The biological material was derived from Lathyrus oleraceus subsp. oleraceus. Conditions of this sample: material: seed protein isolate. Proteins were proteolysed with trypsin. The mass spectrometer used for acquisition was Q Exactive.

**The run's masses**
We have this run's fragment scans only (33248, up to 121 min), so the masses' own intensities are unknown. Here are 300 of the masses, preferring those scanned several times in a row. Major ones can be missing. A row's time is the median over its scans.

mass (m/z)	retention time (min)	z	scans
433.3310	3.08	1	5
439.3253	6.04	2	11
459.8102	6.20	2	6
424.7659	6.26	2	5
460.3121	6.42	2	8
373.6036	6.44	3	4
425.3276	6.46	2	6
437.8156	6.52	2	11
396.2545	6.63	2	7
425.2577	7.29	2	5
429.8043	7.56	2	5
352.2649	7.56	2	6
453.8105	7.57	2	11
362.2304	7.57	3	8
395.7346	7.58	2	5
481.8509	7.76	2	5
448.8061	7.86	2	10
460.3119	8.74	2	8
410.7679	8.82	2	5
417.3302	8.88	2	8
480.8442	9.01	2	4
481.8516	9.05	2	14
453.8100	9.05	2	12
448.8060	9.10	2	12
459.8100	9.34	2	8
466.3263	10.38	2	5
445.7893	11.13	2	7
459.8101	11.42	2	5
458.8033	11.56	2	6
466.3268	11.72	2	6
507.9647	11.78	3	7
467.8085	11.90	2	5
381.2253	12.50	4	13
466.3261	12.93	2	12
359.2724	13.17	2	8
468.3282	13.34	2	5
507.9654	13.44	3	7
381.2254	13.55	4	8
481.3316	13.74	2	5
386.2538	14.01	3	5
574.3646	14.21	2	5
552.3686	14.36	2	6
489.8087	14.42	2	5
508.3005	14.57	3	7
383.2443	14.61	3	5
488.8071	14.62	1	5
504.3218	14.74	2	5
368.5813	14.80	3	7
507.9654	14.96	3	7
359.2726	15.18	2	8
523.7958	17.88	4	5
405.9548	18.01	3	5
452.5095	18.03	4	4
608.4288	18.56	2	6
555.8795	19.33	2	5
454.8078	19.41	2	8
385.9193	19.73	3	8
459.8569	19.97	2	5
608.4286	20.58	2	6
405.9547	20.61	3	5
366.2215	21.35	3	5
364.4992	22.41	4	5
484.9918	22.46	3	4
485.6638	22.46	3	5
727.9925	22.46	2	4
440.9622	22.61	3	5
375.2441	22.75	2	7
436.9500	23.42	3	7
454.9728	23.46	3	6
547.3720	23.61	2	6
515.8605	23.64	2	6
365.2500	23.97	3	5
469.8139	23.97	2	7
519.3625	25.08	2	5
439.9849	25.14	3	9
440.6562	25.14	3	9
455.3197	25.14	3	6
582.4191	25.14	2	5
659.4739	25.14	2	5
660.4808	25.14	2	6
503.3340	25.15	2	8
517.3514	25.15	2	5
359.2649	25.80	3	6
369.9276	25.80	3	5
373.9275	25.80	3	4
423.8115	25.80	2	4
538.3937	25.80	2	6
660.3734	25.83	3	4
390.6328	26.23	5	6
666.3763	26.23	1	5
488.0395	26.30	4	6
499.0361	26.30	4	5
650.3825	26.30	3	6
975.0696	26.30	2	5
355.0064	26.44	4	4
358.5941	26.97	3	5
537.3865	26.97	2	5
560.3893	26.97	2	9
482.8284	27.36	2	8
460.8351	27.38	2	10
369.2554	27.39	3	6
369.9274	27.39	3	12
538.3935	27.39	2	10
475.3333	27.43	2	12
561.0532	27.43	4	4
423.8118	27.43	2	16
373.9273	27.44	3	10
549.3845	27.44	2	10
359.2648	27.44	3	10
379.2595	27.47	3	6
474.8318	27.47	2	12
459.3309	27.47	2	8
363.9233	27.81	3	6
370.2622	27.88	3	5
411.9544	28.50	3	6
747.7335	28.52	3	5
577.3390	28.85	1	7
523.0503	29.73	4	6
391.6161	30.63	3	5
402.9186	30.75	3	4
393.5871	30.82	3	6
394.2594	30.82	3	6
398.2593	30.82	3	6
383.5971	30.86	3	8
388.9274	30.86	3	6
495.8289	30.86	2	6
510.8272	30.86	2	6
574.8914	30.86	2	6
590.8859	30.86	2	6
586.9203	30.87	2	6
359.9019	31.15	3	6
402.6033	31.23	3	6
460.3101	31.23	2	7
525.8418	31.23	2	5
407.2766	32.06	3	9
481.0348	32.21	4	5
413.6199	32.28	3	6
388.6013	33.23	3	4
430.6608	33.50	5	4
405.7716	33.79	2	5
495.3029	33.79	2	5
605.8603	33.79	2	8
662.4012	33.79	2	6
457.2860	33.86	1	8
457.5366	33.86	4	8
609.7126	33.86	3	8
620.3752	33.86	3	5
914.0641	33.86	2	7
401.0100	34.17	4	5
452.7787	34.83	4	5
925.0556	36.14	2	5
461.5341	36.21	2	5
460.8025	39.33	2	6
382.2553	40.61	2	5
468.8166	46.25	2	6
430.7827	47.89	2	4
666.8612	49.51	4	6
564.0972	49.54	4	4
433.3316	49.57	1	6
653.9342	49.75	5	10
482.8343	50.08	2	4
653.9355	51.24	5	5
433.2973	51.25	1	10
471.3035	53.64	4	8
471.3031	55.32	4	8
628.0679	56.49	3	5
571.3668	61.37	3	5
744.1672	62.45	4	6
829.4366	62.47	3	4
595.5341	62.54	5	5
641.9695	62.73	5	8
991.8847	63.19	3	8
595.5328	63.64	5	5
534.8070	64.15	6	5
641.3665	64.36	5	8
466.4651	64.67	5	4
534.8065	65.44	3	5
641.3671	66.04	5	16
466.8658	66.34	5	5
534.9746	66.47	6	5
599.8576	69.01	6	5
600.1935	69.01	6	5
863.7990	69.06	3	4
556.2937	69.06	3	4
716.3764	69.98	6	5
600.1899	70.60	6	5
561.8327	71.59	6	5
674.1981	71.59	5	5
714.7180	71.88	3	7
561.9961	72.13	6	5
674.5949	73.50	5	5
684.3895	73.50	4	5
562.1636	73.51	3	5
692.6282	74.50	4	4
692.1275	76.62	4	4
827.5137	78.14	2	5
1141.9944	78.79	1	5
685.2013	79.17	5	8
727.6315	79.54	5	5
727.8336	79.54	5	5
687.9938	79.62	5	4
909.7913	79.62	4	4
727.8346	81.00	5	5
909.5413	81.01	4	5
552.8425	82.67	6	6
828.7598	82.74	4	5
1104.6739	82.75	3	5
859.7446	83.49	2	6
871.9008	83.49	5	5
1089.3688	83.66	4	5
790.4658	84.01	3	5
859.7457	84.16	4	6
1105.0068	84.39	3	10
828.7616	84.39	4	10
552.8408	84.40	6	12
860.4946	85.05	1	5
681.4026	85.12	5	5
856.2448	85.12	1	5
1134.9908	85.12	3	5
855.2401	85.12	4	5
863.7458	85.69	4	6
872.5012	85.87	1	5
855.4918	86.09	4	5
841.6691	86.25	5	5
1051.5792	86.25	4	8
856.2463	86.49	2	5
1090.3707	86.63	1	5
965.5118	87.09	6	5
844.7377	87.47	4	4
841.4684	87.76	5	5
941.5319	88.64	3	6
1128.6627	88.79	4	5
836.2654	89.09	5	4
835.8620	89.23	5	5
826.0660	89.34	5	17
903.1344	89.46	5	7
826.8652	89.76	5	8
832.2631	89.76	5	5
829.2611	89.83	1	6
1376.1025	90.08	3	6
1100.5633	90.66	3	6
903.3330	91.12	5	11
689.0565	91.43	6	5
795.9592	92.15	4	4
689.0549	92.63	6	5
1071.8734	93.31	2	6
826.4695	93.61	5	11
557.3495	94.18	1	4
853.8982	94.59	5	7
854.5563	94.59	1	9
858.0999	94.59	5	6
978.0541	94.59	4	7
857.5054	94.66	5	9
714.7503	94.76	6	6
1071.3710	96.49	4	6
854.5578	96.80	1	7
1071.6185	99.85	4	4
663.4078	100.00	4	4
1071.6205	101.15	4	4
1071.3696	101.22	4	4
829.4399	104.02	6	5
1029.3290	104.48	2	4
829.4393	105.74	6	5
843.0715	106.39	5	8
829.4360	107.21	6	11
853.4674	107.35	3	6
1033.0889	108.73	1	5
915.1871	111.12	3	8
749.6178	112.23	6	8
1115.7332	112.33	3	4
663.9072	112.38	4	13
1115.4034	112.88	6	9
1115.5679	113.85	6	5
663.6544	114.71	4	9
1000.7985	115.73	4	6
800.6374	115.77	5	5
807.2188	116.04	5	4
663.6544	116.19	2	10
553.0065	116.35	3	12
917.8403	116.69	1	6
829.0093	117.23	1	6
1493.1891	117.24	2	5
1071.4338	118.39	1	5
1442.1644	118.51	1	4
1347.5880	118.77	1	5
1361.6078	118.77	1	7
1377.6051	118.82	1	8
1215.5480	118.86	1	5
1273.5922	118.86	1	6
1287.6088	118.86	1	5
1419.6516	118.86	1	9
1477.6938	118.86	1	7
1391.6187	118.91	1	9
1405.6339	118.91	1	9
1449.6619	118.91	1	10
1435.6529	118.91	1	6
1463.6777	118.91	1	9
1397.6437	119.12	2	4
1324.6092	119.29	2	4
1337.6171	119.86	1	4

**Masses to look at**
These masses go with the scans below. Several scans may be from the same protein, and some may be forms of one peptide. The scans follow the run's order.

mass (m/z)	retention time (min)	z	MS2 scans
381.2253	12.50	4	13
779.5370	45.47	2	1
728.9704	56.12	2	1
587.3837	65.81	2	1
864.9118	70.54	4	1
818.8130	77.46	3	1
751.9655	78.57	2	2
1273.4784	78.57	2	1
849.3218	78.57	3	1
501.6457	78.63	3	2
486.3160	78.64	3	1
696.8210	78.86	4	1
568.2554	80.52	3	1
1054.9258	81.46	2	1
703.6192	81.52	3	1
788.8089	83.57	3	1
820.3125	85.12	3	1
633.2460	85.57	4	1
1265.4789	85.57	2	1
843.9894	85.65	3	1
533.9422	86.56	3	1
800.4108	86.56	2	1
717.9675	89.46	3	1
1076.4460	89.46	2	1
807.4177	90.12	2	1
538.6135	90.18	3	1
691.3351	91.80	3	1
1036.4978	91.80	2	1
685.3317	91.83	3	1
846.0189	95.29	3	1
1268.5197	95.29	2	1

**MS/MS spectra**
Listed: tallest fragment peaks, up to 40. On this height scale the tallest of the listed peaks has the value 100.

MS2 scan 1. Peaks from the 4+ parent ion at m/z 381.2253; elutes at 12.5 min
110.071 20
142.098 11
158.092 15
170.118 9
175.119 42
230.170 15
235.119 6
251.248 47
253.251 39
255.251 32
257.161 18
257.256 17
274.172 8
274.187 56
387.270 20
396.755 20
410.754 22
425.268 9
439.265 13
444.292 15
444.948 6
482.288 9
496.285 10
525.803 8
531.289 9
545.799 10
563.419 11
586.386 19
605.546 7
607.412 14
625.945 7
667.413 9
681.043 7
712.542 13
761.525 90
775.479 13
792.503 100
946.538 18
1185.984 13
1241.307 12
Leading candidate: [TMT6plex]-VTRPHGNSGIVR, secure
Ion assignments: Imm-H 110.07; y1-17 158.09; y1 175.12; cleaved tag 230.17; y2-17 257.16; b5^3 274.17; y2 274.19; y3 387.27; b5^2 410.75; b6^2 439.27; y4 444.29; b7^2 496.29; b8-17^2 531.29; b3 586.39

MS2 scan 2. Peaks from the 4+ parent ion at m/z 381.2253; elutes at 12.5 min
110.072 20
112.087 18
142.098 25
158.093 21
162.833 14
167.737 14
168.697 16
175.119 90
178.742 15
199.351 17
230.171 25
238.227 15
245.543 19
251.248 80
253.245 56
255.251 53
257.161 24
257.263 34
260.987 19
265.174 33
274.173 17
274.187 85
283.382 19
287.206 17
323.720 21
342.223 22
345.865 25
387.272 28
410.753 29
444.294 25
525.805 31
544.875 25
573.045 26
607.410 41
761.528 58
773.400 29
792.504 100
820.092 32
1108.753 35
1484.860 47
Same precursor as scan 1 and at about the same time. The peaks in common include that scan's b5^2, b5^3, y1, y2, y3 and y4.
Leading candidate: [TMT6plex]-VTRPHGNSGIVR, secure
Ion assignments: Imm-H 110.07; Imm-R-17 112.09; y1-17 158.09; y1 175.12; cleaved tag 230.17; y2-17 257.16; b5^3 274.17; y2 274.19; b4^2 342.22; y3 387.27; b5^2 410.75; y4 444.29

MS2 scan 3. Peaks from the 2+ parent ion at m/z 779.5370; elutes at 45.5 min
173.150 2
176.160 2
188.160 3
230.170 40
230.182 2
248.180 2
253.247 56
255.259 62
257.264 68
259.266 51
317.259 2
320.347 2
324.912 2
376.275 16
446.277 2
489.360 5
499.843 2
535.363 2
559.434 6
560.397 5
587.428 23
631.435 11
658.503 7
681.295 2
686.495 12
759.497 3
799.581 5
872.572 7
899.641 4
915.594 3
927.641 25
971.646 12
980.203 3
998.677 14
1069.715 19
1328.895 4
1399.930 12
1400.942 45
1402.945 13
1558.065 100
Leading candidate: [TMT6plex]-K[TMT6plex]VLNRIK[TMT6plex], uncertain or [TMT6plex]-K[TMT6plex]VLNRLK[TMT6plex], uncertain
Ion assignments (top candidate): cleaved tag 230.17; y1 376.28; y2 489.36; b5^2 535.36; a1 559.43; b1 587.43; a2 658.50; b2 686.50; y4 759.50; b3 799.58; y5 872.57; y6 971.65; b5 1069.72; p 1558.07

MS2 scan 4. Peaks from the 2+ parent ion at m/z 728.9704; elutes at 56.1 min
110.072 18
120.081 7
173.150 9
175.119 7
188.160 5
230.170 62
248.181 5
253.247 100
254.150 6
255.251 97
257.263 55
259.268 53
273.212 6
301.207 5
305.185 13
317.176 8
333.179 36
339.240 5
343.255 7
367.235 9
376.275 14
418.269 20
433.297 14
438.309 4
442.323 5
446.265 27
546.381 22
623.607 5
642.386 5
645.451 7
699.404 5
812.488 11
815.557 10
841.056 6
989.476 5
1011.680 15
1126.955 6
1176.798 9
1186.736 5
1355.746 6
Leading candidate: [+229.1629]-CIPVGLVIGK[+229.1629], probable
Ion assignments: cleaved tag 230.17; internal PVG 254.15; a1 305.19; b1 333.18; internal IPVG 367.24; y1 376.28; a2 418.27; y2 433.30; b2 446.27; y3 546.38; b4 642.39; y4 645.45; b5 699.40; b6 812.49; y6 815.56; y8 1011.68

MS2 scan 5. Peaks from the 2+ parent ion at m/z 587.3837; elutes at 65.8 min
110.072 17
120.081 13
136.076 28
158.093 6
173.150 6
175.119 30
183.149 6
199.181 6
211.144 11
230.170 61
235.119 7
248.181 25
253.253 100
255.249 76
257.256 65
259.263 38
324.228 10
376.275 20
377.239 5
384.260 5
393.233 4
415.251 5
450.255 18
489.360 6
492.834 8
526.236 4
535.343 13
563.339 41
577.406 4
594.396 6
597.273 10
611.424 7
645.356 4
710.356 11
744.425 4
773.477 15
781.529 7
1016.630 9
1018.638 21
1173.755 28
Leading candidate: [TMT6plex]-YGIPILIR, secure
Ion assignments: Imm-Y 136.08; y1-17 158.09; y1 175.12; cleaved tag 230.17; internal IPI 324.23; y3-17 384.26; b1 393.23; b2 450.26; a3 535.34; b3 563.34; y5-17 594.40; y5 611.42; b5 773.48; y7 781.53; p 1173.76

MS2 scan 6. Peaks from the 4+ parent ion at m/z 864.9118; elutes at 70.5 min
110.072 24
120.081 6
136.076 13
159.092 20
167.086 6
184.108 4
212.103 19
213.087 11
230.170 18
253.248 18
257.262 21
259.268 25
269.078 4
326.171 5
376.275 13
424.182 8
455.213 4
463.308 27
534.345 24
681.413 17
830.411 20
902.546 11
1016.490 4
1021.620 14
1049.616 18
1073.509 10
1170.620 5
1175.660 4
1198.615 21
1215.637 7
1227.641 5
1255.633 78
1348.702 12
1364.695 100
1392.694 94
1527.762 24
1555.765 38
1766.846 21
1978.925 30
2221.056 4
Leading candidate: [+229.1629]-K[+229.1629]GSGNFC[+45.9877]GHYPNPDIEYGWC[+45.9877]FASK[+229.1629], probable
Ion assignments: Imm-H 110.07; Imm-F 120.08; Imm-Y 136.08; Imm-W 159.09; internal PN-28 184.11; internal PN 212.10; internal PD 213.09; cleaved tag 230.17; internal PDI 326.17; y1 376.28; internal PNPD 424.18; internal PDIE 455.21; y2 463.31; y3 534.35; y4 681.41; y5 830.41; b5 902.55; y6 1016.49; a6 1021.62; b6 1049.62; y7 1073.51; a7 1170.62; b7 1198.62; a8 1227.64; b8 1255.63; a9 1364.70; b9 1392.69; a10 1527.76; b10 1555.77; b12 1766.85; b14 1978.93; b16 2221.06

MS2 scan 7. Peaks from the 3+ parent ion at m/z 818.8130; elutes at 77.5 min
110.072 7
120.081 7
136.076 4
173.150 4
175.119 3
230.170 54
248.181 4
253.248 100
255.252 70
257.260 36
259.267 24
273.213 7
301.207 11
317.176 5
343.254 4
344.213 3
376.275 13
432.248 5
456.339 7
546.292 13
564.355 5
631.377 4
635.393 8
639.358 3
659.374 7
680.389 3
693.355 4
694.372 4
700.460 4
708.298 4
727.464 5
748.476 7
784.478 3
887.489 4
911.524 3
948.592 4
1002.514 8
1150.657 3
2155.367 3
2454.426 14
Leading candidate: [TMT6plex]-AMNLLDDK[TMT6plex]FSILASTK[TMT6plex], secure
Ion assignments: Imm-F 120.08; cleaved tag 230.17; a1 273.21; b1 301.21; y1 376.28; b2 432.25; b3 546.29; y3 564.36; a4 631.38; y4 635.39; b4 659.37; b8^2 680.39; y5 748.48; y10^2 784.48; b6 887.49; y7 948.59; b7 1002.51; p 2454.43

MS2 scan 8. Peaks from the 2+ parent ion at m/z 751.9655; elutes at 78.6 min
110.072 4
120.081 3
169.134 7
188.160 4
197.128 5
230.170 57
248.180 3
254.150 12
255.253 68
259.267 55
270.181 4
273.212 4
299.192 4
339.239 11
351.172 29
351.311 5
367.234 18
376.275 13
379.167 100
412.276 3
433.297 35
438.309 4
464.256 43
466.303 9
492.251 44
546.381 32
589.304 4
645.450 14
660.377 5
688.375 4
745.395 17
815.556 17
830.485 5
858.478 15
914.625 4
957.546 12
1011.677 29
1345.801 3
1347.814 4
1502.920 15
Against scan 4, this peptide measures about 45.99 Da heavier. Recurring here: that scan's y1, y2, y3, y4, y6 and y8. Moved by the same mass: scan 4's b1 to 379.17, b2 to 492.25, b4 to 688.38, b5 to 745.40, b6 to 858.48.
Leading candidate: [+229.1629]-C[+45.9877]IPVGLVIGK[+229.1629], probable
Ion assignments: internal PV-28 169.13; internal PV 197.13; cleaved tag 230.17; internal PVG 254.15; internal VGL 270.18; a1 351.17; internal IPVG 367.23; y1 376.28; b1 379.17; y2 433.30; a2 464.26; internal PVGLV 466.30; b2 492.25; y3 546.38; b3 589.30; y4 645.45; a4 660.38; b4 688.38; b5 745.40; y6 815.56; a6 830.49; b6 858.48; y7 914.63; b7 957.55; y8 1011.68; p 1502.92

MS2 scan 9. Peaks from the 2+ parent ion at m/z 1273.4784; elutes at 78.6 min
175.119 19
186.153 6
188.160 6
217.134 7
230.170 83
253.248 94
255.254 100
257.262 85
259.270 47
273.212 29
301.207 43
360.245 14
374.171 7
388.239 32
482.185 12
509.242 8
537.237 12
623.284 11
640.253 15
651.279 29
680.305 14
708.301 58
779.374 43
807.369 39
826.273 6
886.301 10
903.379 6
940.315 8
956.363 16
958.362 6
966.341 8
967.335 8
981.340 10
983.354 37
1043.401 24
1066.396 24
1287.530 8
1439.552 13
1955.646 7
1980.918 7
Leading candidate: [+229.1629]-ASC[+45.9877]NGVC[+45.9877]SPFEM[+15.9949]PPC[+45.9877]GTSAC[+45.9877]R, probable
Ion assignments: y1 175.12; cleaved tag 230.17; a1 273.21; b1 301.21; a2 360.25; internal PFE 374.17; b2 388.24; y4 482.19; a3 509.24; b3 537.24; a4 623.28; y6 640.25; b4 651.28; a5 680.31; b5 708.30; a6 779.37; b6 807.37; y8 886.30; b7 956.36; y9 983.35; b8 1043.40; y10-64 1066.40; b10 1287.53; y13-64 1439.55

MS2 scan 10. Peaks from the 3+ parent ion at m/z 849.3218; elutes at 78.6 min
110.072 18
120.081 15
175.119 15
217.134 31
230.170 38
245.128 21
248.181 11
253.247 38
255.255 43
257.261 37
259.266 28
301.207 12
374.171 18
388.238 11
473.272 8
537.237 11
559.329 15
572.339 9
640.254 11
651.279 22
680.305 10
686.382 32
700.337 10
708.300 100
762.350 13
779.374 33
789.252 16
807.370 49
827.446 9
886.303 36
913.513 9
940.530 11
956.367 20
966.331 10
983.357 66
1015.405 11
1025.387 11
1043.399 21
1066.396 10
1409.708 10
Same neutral mass as scan 9, in a different charge state and at about the same time. Recurring here: scan 9's b5, b6, b7, b8, y1, y6, y8 and y9.
Leading candidate: [+229.1629]-ASC[+45.9877]NGVC[+45.9877]SPFEM[+15.9949]PPC[+45.9877]GTSAC[+45.9877]R, favoured or [+229.1629]-ASC[+45.9877]NGVC[+45.9877]SP[+15.9949]FEMPPC[+45.9877]GTSAC[+45.9877]R, outside chance
Ion assignments (top candidate): Imm-F 120.08; y1 175.12; internal PF-28 217.13; cleaved tag 230.17; internal PF 245.13; b1 301.21; internal PFE 374.17; b2 388.24; b3 537.24; y6 640.25; b4 651.28; a5 680.31; b5 708.30; a6 779.37; y7 789.25; b6 807.37; y8 886.30; b7 956.37; y9-17 966.33; y9 983.36; a8 1015.41; b8-18 1025.39; b8 1043.40; y10-64 1066.40

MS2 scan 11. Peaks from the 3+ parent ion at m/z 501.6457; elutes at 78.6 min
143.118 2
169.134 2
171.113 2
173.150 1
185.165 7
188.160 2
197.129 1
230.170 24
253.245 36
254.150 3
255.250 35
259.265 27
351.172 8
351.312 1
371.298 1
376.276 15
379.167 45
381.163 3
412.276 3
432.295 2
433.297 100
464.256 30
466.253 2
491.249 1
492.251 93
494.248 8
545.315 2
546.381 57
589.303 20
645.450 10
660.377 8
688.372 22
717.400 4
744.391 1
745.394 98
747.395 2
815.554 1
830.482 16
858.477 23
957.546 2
Same neutral mass as scan 8, at another charge and at about the same time. The peaks in common include scan 8's b5, b6, b7, y1, y2, y3, y4 and y6.
Leading candidate: [+229.1629]-C[+45.9877]IPVGLVIGK[+229.1629], probable
Ion assignments: internal GL-28 143.12; internal PV-28 169.13; internal GL 171.11; internal PV 197.13; cleaved tag 230.17; internal PVG 254.15; a1 351.17; y1 376.28; b1 379.17; y2 433.30; a2 464.26; b2 492.25; y3 546.38; b3 589.30; y4 645.45; a4 660.38; b4 688.37; a5 717.40; b5 745.39; y6 815.55; a6 830.48; b6 858.48; b7 957.55

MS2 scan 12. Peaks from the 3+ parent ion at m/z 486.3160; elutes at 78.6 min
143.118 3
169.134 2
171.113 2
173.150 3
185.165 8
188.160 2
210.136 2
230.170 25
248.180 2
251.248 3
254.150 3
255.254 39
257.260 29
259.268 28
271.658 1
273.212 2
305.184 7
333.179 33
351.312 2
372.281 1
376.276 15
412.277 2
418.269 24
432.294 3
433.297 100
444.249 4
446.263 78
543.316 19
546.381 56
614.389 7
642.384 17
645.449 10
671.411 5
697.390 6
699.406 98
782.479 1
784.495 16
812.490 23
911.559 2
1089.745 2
The same neutral mass as scan 4, at another charge, but 23 min later. The peaks in common include that scan's b2, b4, b5, b6, y1, y2, y3 and y4.
Leading candidate: [+229.1629]-CIPVGLVIGK[+229.1629], probable
Ion assignments: internal GL-28 143.12; internal GL 171.11; cleaved tag 230.17; internal PVG 254.15; a1 305.18; b1 333.18; y1 376.28; a2 418.27; y2 433.30; b2 446.26; b3 543.32; y3 546.38; a4 614.39; b4 642.38; y4 645.45; a5 671.41; b5 699.41; a6 784.50; b6 812.49; b7 911.56

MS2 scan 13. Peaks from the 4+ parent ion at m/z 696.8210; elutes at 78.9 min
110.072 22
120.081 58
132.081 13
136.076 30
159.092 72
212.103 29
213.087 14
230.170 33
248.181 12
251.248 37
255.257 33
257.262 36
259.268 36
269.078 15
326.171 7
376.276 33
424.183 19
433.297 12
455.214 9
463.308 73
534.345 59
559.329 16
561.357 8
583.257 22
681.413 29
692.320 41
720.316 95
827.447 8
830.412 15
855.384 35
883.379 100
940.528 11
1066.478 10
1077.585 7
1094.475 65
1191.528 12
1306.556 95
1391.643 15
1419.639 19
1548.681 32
Compared with scan 6, the neutral mass is about 672.36 Da lighter. The peaks in common include that scan's y1, y2, y3, y4 and y5. Shifted by that mass: scan 6's b8 to 583.26 (b3 here), b9 to 720.32 (b4 here), b12 to 1094.48 (b7 here), b14 to 1306.56 (b9 here), b16 to 1548.68 (b11 here).
Leading candidate: [+229.1629]-FC[+45.9877]GHYPNPDIEYGWC[+45.9877]FASK[+229.1629], probable
Ion assignments: Imm-H 110.07; Imm-F 120.08; Imm-Y 136.08; Imm-W 159.09; internal PN 212.10; internal PD 213.09; cleaved tag 230.17; internal PDI 326.17; y1 376.28; internal PNPD 424.18; internal PDIE 455.21; y2 463.31; y3 534.35; b3 583.26; y4 681.41; p-18^4 692.32; b4 720.32; y5 830.41; a5 855.38; b5 883.38; a7 1066.48; b7 1094.48; b8 1191.53; b9 1306.56; a10 1391.64; b10 1419.64; b11 1548.68

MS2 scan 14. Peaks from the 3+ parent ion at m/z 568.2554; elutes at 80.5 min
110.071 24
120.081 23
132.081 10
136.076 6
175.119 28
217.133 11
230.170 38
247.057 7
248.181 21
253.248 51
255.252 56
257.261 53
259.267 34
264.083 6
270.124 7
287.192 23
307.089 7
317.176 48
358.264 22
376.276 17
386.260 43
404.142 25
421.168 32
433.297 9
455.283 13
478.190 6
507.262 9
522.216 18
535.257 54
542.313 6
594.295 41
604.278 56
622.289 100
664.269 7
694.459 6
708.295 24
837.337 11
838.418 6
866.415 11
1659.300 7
Leading candidate: [+229.1629]-GVC[+45.9877]SPFEWTPC[+45.9877]R, probable
Ion assignments: Imm-F 120.08; y1 175.12; cleaved tag 230.17; internal PC[+45.9877] 247.06; b1 287.19; y2-17 307.09; a2 358.26; b2 386.26; y3-17 404.14; y3 421.17; a3 507.26; y4 522.22; b3 535.26; a4 594.30; b4-18 604.28; b4 622.29; y5 708.30; y6 837.34; a6 838.42; b6 866.42

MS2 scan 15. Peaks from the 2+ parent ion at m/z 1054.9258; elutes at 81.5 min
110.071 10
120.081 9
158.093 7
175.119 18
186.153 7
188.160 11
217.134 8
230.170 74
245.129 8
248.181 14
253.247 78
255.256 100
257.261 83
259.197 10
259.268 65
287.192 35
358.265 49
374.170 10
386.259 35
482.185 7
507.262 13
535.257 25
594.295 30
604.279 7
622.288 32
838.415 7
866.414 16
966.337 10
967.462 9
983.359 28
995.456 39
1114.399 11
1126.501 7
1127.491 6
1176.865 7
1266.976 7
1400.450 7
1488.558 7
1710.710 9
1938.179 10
Relative to scan 9, this peptide measures about 437.11 Da lighter. Shared peaks include scan 9's y1, y4 and y9.
Leading candidate: [+229.1629]-GVC[+45.9877]SPFEMPPC[+45.9877]GTSAC[+45.9877]R, probable
Ion assignments: Imm-F 120.08; y1-17 158.09; y1 175.12; cleaved tag 230.17; a1 259.20; b1 287.19; a2 358.27; internal PFE 374.17; b2 386.26; y4 482.19; a3 507.26; b3 535.26; a4 594.30; b4-18 604.28; b4 622.29; a6 838.42; b6 866.41; y9-17 966.34; a7 967.46; y9 983.36; b7 995.46; y10 1114.40; b8 1126.50

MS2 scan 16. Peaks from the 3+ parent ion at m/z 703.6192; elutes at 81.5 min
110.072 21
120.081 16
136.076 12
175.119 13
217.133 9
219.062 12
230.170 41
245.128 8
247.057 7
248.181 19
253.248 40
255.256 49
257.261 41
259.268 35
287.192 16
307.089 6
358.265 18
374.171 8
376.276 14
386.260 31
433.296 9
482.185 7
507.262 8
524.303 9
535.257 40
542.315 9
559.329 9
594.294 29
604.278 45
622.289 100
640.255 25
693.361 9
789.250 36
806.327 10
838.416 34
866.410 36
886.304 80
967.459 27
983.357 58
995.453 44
Same neutral mass as scan 15, in a different charge state and at about the same time. The peaks in common include scan 15's b2, b3, b4, b6, b7, y1, y4 and y9.
Leading candidate: [+229.1629]-GVC[+45.9877]SPFEMPPC[+45.9877]GTSAC[+45.9877]R, probable
Ion assignments: Imm-F 120.08; y1 175.12; internal PF-28 217.13; internal PC[+45.9877]-28 219.06; cleaved tag 230.17; internal PF 245.13; internal PC[+45.9877] 247.06; b1 287.19; y2-17 307.09; a2 358.27; internal PFE 374.17; b2 386.26; y4 482.19; a3 507.26; b3 535.26; a4 594.29; b4-18 604.28; b4 622.29; y6 640.26; y7 789.25; a6 838.42; b6 866.41; y8 886.30; a7 967.46; y9 983.36; b7 995.45

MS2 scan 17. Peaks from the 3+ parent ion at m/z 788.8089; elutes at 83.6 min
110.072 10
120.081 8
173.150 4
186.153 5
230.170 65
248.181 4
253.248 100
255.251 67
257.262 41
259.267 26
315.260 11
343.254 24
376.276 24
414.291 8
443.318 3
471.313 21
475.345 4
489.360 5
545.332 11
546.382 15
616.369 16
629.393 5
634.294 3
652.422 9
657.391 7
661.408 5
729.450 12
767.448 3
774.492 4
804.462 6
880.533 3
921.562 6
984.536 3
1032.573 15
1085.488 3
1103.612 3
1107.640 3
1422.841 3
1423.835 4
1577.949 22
Leading candidate: [TMT6plex]-LAMAIPDK[TMT6plex]WIDYLK[TMT6plex], secure
Ion assignments: cleaved tag 230.17; a1 315.26; b1 343.25; y1 376.28; b2 414.29; y2 489.36; b3 545.33; b4 616.37; y3 652.42; b5 729.45; y4 767.45; y5 880.53; internal PDK[TMT6plex]WID 984.54

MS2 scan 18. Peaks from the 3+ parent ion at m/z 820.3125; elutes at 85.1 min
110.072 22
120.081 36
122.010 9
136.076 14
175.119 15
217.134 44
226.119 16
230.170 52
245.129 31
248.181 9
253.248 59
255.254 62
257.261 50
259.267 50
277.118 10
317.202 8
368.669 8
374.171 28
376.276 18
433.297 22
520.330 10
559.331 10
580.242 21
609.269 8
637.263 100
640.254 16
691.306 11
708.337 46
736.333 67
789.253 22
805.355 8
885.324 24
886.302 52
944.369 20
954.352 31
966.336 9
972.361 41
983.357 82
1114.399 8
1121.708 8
Against scan 15, the neutral mass is about 350.08 Da heavier. Shared peaks include scan 15's y1, y9 and y10. Shifted by that mass: scan 15's b1 to 637.26 (b4 here), b2 to 736.33 (b5 here), b3 to 885.32 (b6 here), b4 to 972.36 (b7 here).
Leading candidate: [+229.1629]-SC[+45.9877]NGVC[+45.9877]SPFEMPPC[+45.9877]GTSAC[+45.9877]R, probable
Ion assignments: Imm-F 120.08; y1 175.12; internal PF-28 217.13; cleaved tag 230.17; internal PF 245.13; internal FE 277.12; b1 317.20; internal PFE 374.17; b3 580.24; a4 609.27; b4 637.26; y6 640.25; a5 708.34; b5 736.33; y7 789.25; b6 885.32; y8 886.30; a7 944.37; b7-18 954.35; y9-17 966.34; b7 972.36; y9 983.36; y10 1114.40

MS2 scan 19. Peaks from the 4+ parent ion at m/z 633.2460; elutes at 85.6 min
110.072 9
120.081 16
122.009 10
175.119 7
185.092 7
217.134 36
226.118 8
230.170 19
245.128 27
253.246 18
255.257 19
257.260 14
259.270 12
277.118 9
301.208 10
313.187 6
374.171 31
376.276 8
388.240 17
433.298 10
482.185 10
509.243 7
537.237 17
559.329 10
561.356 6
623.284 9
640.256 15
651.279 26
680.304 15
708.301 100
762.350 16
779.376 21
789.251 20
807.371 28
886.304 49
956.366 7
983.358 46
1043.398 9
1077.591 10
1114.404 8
Relative to scan 9, the neutral mass is about 15.99 Da lighter. Recurring here: scan 9's b6, b7, b8, y1, y4, y6, y8 and y9.
Leading candidate: [+229.1629]-ASC[+45.9877]NGVC[+45.9877]SPFEMPPC[+45.9877]GTSAC[+45.9877]R, probable
Ion assignments: Imm-F 120.08; y1 175.12; internal SP 185.09; internal PF-28 217.13; cleaved tag 230.17; internal PF 245.13; internal FE 277.12; b1 301.21; internal PFE 374.17; b2 388.24; y4 482.19; a3 509.24; b3 537.24; a4 623.28; y6 640.26; b4 651.28; a5 680.30; b5 708.30; a6 779.38; y7 789.25; b6 807.37; y8 886.30; b7 956.37; y9 983.36; b8 1043.40; y10 1114.40

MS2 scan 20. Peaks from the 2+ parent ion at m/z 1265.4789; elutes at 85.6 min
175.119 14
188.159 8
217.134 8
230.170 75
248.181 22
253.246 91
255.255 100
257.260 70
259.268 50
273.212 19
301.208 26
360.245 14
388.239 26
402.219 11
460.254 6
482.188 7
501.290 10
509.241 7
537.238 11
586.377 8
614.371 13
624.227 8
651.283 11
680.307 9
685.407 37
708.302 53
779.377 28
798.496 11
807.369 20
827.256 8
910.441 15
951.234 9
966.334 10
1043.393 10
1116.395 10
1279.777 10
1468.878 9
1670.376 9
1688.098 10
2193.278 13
Same neutral mass as scan 19, in a different charge state and at about the same time. Recurring here: scan 19's b2, b3, b4, b5, b6, b8, y1 and y4.
Leading candidate: [+229.1629]-ASC[+45.9877]NGVC[+45.9877]SPFEMPPC[+45.9877]GTSAC[+45.9877]R, probable
Ion assignments: y1 175.12; cleaved tag 230.17; a1 273.21; b1 301.21; a2 360.25; b2 388.24; y4 482.19; a3 509.24; b3 537.24; b4 651.28; a5 680.31; b5 708.30; a6 779.38; b6 807.37; y9-17 966.33; b8 1043.39

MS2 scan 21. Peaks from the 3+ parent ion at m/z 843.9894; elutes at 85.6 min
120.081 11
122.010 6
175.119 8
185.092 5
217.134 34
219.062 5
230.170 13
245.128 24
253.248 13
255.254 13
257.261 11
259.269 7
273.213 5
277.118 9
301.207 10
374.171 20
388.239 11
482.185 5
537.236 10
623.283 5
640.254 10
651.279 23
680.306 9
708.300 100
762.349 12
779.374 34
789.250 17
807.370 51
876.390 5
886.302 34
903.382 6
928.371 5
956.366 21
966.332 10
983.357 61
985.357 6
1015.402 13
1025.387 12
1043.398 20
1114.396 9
The same neutral mass as scan 20, in a different charge state and at about the same time. Recurring here: that scan's b2, b3, b4, b5, b6, b8, y1 and y4.
Leading candidate: [+229.1629]-ASC[+45.9877]NGVC[+45.9877]SPFEMPPC[+45.9877]GTSAC[+45.9877]R, probable
Ion assignments: Imm-F 120.08; y1 175.12; internal SP 185.09; internal PF-28 217.13; cleaved tag 230.17; internal PF 245.13; a1 273.21; internal FE 277.12; b1 301.21; internal PFE 374.17; b2 388.24; y4 482.19; b3 537.24; a4 623.28; y6 640.25; b4 651.28; a5 680.31; b5 708.30; a6 779.37; y7 789.25; b6 807.37; y8 886.30; a7 928.37; b7 956.37; y9-17 966.33; y9 983.36; a8 1015.40; b8-18 1025.39; b8 1043.40; y10 1114.40

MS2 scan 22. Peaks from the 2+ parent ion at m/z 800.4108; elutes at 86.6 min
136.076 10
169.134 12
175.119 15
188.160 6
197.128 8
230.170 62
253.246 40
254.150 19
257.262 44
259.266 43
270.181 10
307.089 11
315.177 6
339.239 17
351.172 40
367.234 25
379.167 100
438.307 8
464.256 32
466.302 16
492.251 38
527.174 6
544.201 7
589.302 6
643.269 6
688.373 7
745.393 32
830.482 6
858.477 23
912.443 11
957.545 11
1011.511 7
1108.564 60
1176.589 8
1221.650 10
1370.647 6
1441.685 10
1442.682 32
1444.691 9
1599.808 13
Leading candidate: [+229.1629]-C[+45.9877]IPVGLVVGYC[+45.9877]R, probable
Ion assignments: Imm-Y 136.08; internal PV-28 169.13; y1 175.12; internal PV 197.13; cleaved tag 230.17; internal PVG 254.15; internal VGL 270.18; y2-17 307.09; a1 351.17; internal IPVG 367.23; b1 379.17; a2 464.26; internal PVGLV 466.30; b2 492.25; y4-17 527.17; y4 544.20; b3 589.30; y5 643.27; b4 688.37; b5 745.39; a6 830.48; b6 858.48; y8 912.44; b7 957.55; y9 1011.51; y10 1108.56; y11 1221.65; p 1599.81

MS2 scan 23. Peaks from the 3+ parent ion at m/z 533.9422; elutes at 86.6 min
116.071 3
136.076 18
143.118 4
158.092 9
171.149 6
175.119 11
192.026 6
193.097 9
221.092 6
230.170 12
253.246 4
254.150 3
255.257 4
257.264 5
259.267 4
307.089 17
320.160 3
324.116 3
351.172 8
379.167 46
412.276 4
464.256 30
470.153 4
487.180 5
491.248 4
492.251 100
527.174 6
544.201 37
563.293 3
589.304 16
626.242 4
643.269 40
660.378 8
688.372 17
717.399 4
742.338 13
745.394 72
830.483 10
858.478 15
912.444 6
The same neutral mass as scan 22, at another charge and at about the same time. Shared peaks include that scan's b3, b4, b5, b6, y1, y4, y5 and y8.
Leading candidate: [+229.1629]-C[+45.9877]IPVGLVVGYC[+45.9877]R, probable
Ion assignments: Imm-Y 136.08; y1-17 158.09; y1 175.12; internal GY-28 193.10; internal GY 221.09; cleaved tag 230.17; internal PVG 254.15; y2-17 307.09; internal VGY 320.16; y2 324.12; a1 351.17; b1 379.17; a2 464.26; y3-17 470.15; y3 487.18; b2 492.25; y4-17 527.17; y4 544.20; b3 589.30; y5-17 626.24; y5 643.27; a4 660.38; b4 688.37; a5 717.40; y6 742.34; b5 745.39; a6 830.48; b6 858.48; y8 912.44

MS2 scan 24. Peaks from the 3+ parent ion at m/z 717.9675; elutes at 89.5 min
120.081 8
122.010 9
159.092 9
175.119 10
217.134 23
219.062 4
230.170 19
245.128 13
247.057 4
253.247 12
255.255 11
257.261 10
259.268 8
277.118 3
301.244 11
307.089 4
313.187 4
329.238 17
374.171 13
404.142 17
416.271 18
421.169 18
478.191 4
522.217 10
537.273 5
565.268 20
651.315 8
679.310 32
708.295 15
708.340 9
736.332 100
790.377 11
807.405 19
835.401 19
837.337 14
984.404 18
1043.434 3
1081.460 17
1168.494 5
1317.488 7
Relative to scan 14, the neutral mass is about 449.14 Da heavier. Recurring here: that scan's y1, y3, y4, y5 and y6. Moved by the same mass: that scan's b1 to 736.33 (b5 here), b2 to 835.40 (b6 here), b3 to 984.40 (b7 here).
Leading candidate: [+229.1629]-VSC[+45.9877]NGVC[+45.9877]SPFEWTPC[+45.9877]R, probable
Ion assignments: Imm-F 120.08; Imm-W 159.09; y1 175.12; internal PF-28 217.13; internal PC[+45.9877]-28 219.06; cleaved tag 230.17; internal PF 245.13; internal PC[+45.9877] 247.06; internal FE 277.12; a1 301.24; y2-17 307.09; b1 329.24; internal PFE 374.17; y3-17 404.14; b2 416.27; y3 421.17; y4 522.22; a3 537.27; b3 565.27; a4 651.32; b4 679.31; y5 708.30; a5 708.34; b5 736.33; a6 807.41; b6 835.40; y6 837.34; b7 984.40; y8 1081.46; y10 1317.49

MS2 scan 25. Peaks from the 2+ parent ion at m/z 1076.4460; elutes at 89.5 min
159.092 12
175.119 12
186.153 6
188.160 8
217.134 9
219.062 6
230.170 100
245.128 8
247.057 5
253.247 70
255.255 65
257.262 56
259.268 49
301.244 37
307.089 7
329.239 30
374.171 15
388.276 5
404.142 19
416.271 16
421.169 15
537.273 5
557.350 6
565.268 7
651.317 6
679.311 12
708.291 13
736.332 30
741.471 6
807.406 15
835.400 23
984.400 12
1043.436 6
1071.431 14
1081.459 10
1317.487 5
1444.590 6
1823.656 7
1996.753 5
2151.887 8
Same neutral mass as scan 24, in a different charge state and at about the same time. Shared peaks include that scan's b5, b6, b7, y1, y3, y5, y8 and y10.
Leading candidate: [+229.1629]-VSC[+45.9877]NGVC[+45.9877]SPFEWTPC[+45.9877]R, probable
Ion assignments: Imm-W 159.09; y1 175.12; internal PF-28 217.13; internal PC[+45.9877]-28 219.06; cleaved tag 230.17; internal PF 245.13; internal PC[+45.9877] 247.06; a1 301.24; y2-17 307.09; b1 329.24; internal PFE 374.17; a2 388.28; y3-17 404.14; b2 416.27; y3 421.17; a3 537.27; b3 565.27; a4 651.32; b4 679.31; y5 708.29; b5 736.33; a6 807.41; b6 835.40; b7 984.40; a8 1043.44; b8 1071.43; y8 1081.46; y10 1317.49; b11 1444.59; y15 1823.66; p 2151.89

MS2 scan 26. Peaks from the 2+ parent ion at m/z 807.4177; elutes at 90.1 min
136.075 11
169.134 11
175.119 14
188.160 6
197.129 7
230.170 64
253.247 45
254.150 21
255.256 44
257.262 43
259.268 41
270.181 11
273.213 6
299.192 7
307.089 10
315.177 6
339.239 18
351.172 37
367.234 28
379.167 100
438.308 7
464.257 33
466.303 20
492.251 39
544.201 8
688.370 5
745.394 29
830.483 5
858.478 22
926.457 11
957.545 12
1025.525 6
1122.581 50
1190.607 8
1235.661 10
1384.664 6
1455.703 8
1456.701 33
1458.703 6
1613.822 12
Leading candidate: [+229.1629]-C[+45.9877]IPVGLVIGYC[+45.9877]R, probable
Ion assignments: Imm-Y 136.08; internal PV-28 169.13; y1 175.12; internal PV 197.13; cleaved tag 230.17; internal PVG 254.15; internal VGL 270.18; y2-17 307.09; a1 351.17; internal IPVG 367.23; b1 379.17; a2 464.26; internal PVGLV 466.30; b2 492.25; y4 544.20; b4 688.37; b5 745.39; a6 830.48; b6 858.48; y8 926.46; b7 957.55; y9 1025.53; y10 1122.58; y11 1235.66; p 1613.82

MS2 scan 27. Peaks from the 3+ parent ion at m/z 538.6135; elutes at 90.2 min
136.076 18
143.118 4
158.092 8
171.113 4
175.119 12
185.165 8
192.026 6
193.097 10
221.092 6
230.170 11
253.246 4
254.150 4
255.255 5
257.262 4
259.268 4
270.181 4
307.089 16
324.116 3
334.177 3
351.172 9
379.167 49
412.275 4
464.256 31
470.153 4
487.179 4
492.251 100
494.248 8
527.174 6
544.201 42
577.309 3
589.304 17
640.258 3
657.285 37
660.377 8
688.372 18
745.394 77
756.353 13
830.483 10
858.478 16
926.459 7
The same neutral mass as scan 26, in a different charge state and at about the same time. Shared peaks include scan 26's b1, b2, b4, b5, b6, y1, y4 and y8.
Leading candidate: [+229.1629]-C[+45.9877]IPVGLVIGYC[+45.9877]R, probable
Ion assignments: Imm-Y 136.08; internal GL-28 143.12; y1-17 158.09; internal GL 171.11; y1 175.12; internal GY-28 193.10; internal GY 221.09; cleaved tag 230.17; internal PVG 254.15; internal VGL 270.18; y2-17 307.09; y2 324.12; internal IGY 334.18; a1 351.17; b1 379.17; a2 464.26; y3-17 470.15; y3 487.18; b2 492.25; y4-17 527.17; y4 544.20; b3 589.30; y5-17 640.26; y5 657.29; a4 660.38; b4 688.37; b5 745.39; y6 756.35; a6 830.48; b6 858.48; y8 926.46

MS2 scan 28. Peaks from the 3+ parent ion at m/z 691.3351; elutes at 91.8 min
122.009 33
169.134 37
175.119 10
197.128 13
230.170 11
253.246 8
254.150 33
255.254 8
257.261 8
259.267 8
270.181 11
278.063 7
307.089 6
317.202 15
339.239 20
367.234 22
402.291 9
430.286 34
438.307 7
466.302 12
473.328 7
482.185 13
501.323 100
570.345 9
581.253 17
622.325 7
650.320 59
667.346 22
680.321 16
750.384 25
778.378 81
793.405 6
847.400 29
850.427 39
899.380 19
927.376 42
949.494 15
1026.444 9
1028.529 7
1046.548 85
Leading candidate: [+229.1629]-SLAC[+45.9877]QC[+45.9877]VPVGLVVGTC[+45.9877]R, probable
Ion assignments: internal VP-28 169.13; y1 175.12; internal VP 197.13; cleaved tag 230.17; internal PVG 254.15; internal VGL 270.18; internal C[+45.9877]Q 278.06; y2-17 307.09; b1 317.20; internal PVGL 367.23; a2 402.29; b2 430.29; internal PVGLV 466.30; a3 473.33; y4 482.19; b3 501.32; y5 581.25; a4 622.33; b4 650.32; y6 680.32; a5 750.38; b5 778.38; y7 793.41; y8 850.43; a6 899.38; b6 927.38; y9 949.49; b7 1026.44; y10-18 1028.53; y10 1046.55

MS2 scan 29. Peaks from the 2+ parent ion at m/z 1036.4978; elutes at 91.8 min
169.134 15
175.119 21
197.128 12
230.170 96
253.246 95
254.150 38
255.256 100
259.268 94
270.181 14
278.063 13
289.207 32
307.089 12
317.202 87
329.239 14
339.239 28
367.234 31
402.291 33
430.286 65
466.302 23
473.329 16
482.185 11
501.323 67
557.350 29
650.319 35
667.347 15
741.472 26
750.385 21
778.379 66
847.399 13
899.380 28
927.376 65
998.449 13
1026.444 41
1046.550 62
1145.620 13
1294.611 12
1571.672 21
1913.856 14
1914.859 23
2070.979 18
The same neutral mass as scan 28, at another charge and at about the same time. Shared peaks include scan 28's b3, b4, b5, b6, b7, y1, y4 and y10.
Leading candidate: [+229.1629]-SLAC[+45.9877]QC[+45.9877]VPVGLVVGTC[+45.9877]R, probable
Ion assignments: internal VP-28 169.13; y1 175.12; internal VP 197.13; cleaved tag 230.17; internal PVG 254.15; internal VGL 270.18; internal C[+45.9877]Q 278.06; a1 289.21; y2-17 307.09; b1 317.20; internal PVGL 367.23; a2 402.29; b2 430.29; internal PVGLV 466.30; a3 473.33; y4 482.19; b3 501.32; b4 650.32; a5 750.39; b5 778.38; a6 899.38; b6 927.38; a7 998.45; b7 1026.44; y10 1046.55; y11 1145.62; y12 1294.61; y14 1571.67

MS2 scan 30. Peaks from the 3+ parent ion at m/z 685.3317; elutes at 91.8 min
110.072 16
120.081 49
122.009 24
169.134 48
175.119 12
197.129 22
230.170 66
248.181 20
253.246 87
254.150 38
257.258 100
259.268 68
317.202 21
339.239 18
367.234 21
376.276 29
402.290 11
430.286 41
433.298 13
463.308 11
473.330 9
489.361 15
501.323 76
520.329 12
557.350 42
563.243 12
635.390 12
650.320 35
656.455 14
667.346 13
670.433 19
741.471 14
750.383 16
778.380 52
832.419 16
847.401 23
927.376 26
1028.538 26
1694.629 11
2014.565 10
Leading candidate: [+229.1629]-SLAC[+45.9877]QC[+45.9877]VPVGLVVGT[-18.0106]C[+45.9877]R, uncertain
Ion assignments: y1 175.12; cleaved tag 230.17; internal PVG 254.15; b1 317.20; internal PVGL 367.23; a2 402.29; b2 430.29; a3 473.33; b3 501.32; y5 563.24; b4 650.32; a5 750.38; b5 778.38; y8 832.42; b6 927.38; y10 1028.54

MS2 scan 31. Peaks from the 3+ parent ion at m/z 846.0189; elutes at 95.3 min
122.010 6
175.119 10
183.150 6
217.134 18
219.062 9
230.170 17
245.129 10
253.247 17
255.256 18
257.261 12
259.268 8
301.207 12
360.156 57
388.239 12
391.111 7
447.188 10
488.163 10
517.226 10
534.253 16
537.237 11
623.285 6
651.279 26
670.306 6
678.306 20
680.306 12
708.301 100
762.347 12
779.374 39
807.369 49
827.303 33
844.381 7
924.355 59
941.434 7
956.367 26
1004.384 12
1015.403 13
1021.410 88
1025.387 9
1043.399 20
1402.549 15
Leading candidate: [+229.1629]-ASC[+45.9877]NGVC[+45.9877]SPFDIPPC[+45.9877]GSPLC[+45.9877]R, probable
Ion assignments: y1 175.12; internal PF-28 217.13; cleaved tag 230.17; internal PF 245.13; b1 301.21; internal PFD 360.16; b2 388.24; internal PC[+45.9877]GS 391.11; internal SPFD 447.19; internal PPC[+45.9877]GS 488.16; y4-17 517.23; y4 534.25; b3 537.24; a4 623.29; b4 651.28; y6 678.31; a5 680.31; b5 708.30; a6 779.37; b6 807.37; y7 827.30; y8 924.36; b7 956.37; y9-17 1004.38; a8 1015.40; y9 1021.41; b8-18 1025.39; b8 1043.40; b11 1402.55

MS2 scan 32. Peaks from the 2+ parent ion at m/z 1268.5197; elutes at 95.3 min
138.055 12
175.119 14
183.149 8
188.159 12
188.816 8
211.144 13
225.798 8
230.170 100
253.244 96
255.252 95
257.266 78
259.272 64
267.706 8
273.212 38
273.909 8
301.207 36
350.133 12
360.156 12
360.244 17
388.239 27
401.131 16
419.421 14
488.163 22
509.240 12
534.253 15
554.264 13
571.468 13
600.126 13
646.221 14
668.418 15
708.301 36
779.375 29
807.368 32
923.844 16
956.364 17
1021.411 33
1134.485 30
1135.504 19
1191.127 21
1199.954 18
Same neutral mass as scan 31, in a different charge state and at about the same time. The peaks in common include scan 31's b1, b2, b5, b6, b7, y1, y4 and y9.
Leading candidate: [+229.1629]-ASC[+45.9877]NGVC[+45.9877]SPFDIPPC[+45.9877]GSPLC[+45.9877]R, probable
Ion assignments: y1 175.12; cleaved tag 230.17; a1 273.21; b1 301.21; internal PFD 360.16; a2 360.24; b2 388.24; internal PPC[+45.9877]G 401.13; internal PPC[+45.9877]GS 488.16; a3 509.24; y4 534.25; b5 708.30; a6 779.38; b6 807.37; b7 956.36; y9 1021.41; y10 1134.49

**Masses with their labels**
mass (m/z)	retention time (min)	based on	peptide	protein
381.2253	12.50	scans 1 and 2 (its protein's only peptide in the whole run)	[TMT6plex]-VTRPHGNSGIVR	60S ribosomal protein L35a-1 (A0A9D5AX33) (rests on one peptide)
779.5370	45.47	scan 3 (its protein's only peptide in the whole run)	[TMT6plex]-K[TMT6plex]VLNRIK[TMT6plex] (I or L uncertain)	Protein trichome birefringence-like 39 (Q3LSN2) (rests on one peptide)
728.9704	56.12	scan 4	[+229.1629]-CIPVGLVIGK[+229.1629]	a variant or close relative of Albumin-1 A (P62926)
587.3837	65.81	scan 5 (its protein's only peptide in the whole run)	[TMT6plex]-YGIPILIR	Bifunctional aspartokinase/homoserine dehydrogenase 1 (A0A9D4ZWH6) (rests on one peptide)
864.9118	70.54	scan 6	[+229.1629]-K[+229.1629]GSGNFC[+45.9877]GHYPNPDIEYGWC[+45.9877]FASK[+229.1629]	Albumin-1 A (P62926)
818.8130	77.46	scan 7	[TMT6plex]-AMNLLDDK[TMT6plex]FSILASTK[TMT6plex]	1,4-alpha-glucan-branching enzyme 1, chloroplastic/amyloplastic (A0A9D4WIV8)
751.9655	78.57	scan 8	[+229.1629]-C[+45.9877]IPVGLVIGK[+229.1629]	a variant or close relative of Albumin-1 A (P62926)
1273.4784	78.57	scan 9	[+229.1629]-ASC[+45.9877]NGVC[+45.9877]SPFEM[+15.9949]PPC[+45.9877]GTSAC[+45.9877]R	Albumin-1 A (P62926)
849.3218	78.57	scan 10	[+229.1629]-ASC[+45.9877]NGVC[+45.9877]SPFEM[+15.9949]PPC[+45.9877]GTSAC[+45.9877]R (site uncertain)	Albumin-1 A (P62926)
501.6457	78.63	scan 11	[+229.1629]-C[+45.9877]IPVGLVIGK[+229.1629]	a variant or close relative of Albumin-1 A (P62926)
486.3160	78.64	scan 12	[+229.1629]-CIPVGLVIGK[+229.1629]	a variant or close relative of Albumin-1 A (P62926)
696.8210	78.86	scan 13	[+229.1629]-FC[+45.9877]GHYPNPDIEYGWC[+45.9877]FASK[+229.1629]	Albumin-1 A (P62926)
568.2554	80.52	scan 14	[+229.1629]-GVC[+45.9877]SPFEWTPC[+45.9877]R	a variant or close relative of Albumin-1 A (P62926)
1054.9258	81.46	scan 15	[+229.1629]-GVC[+45.9877]SPFEMPPC[+45.9877]GTSAC[+45.9877]R	Albumin-1 A (P62926)
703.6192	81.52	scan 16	[+229.1629]-GVC[+45.9877]SPFEMPPC[+45.9877]GTSAC[+45.9877]R	Albumin-1 A (P62926)
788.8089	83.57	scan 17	[TMT6plex]-LAMAIPDK[TMT6plex]WIDYLK[TMT6plex]	1,4-alpha-glucan-branching enzyme 1, chloroplastic/amyloplastic (A0A9D4WIV8)
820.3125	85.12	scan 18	[+229.1629]-SC[+45.9877]NGVC[+45.9877]SPFEMPPC[+45.9877]GTSAC[+45.9877]R	Albumin-1 A (P62926)
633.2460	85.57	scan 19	[+229.1629]-ASC[+45.9877]NGVC[+45.9877]SPFEMPPC[+45.9877]GTSAC[+45.9877]R	Albumin-1 A (P62926)
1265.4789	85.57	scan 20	[+229.1629]-ASC[+45.9877]NGVC[+45.9877]SPFEMPPC[+45.9877]GTSAC[+45.9877]R	Albumin-1 A (P62926)
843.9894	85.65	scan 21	[+229.1629]-ASC[+45.9877]NGVC[+45.9877]SPFEMPPC[+45.9877]GTSAC[+45.9877]R	Albumin-1 A (P62926)
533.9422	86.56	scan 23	[+229.1629]-C[+45.9877]IPVGLVVGYC[+45.9877]R	Albumin-1 A (P62926)
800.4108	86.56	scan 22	[+229.1629]-C[+45.9877]IPVGLVVGYC[+45.9877]R	Albumin-1 A (P62926)
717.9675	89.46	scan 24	[+229.1629]-VSC[+45.9877]NGVC[+45.9877]SPFEWTPC[+45.9877]R	a variant or close relative of Albumin-1 A (P62926)
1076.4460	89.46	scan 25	[+229.1629]-VSC[+45.9877]NGVC[+45.9877]SPFEWTPC[+45.9877]R	a variant or close relative of Albumin-1 A (P62926)
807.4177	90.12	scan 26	[+229.1629]-C[+45.9877]IPVGLVIGYC[+45.9877]R	a variant or close relative of Albumin-1 A (P62926)
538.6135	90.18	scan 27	[+229.1629]-C[+45.9877]IPVGLVIGYC[+45.9877]R	a variant or close relative of Albumin-1 A (P62926)
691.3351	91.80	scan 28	[+229.1629]-SLAC[+45.9877]QC[+45.9877]VPVGLVVGTC[+45.9877]R	a variant or close relative of Albumin-1 A (P62926)
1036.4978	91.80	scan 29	[+229.1629]-SLAC[+45.9877]QC[+45.9877]VPVGLVVGTC[+45.9877]R	a variant or close relative of Albumin-1 A (P62926)
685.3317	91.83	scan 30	[+229.1629]-SLAC[+45.9877]QC[+45.9877]VPVGLVVGT[-18.0106]C[+45.9877]R (only a guess)	a variant or close relative of Albumin-1 A (P62926), if the peptide is right
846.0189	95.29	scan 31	[+229.1629]-ASC[+45.9877]NGVC[+45.9877]SPFDIPPC[+45.9877]GSPLC[+45.9877]R	a variant or close relative of Albumin-1 A (P62926)
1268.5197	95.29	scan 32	[+229.1629]-ASC[+45.9877]NGVC[+45.9877]SPFDIPPC[+45.9877]GSPLC[+45.9877]R	a variant or close relative of Albumin-1 A (P62926)

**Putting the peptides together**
- Scans 4, 6, 8, 9, 10, 11, 12, 13, 14, 15, 16, 18, 19, 20, 21, 22, 23, 24, 25, 26, 27, 28, 29, 31 and 32: 12 peptides of Albumin-1 A (P62926) or of its close relatives. Scan 30 may belong here too.
- Scans 7 and 17: 2 peptides of 1,4-alpha-glucan-branching enzyme 1, chloroplastic/amyloplastic (KIW84_050322, A0A9D4WIV8). These scans cover residues 504-517 and 655-670 of its 849 residues.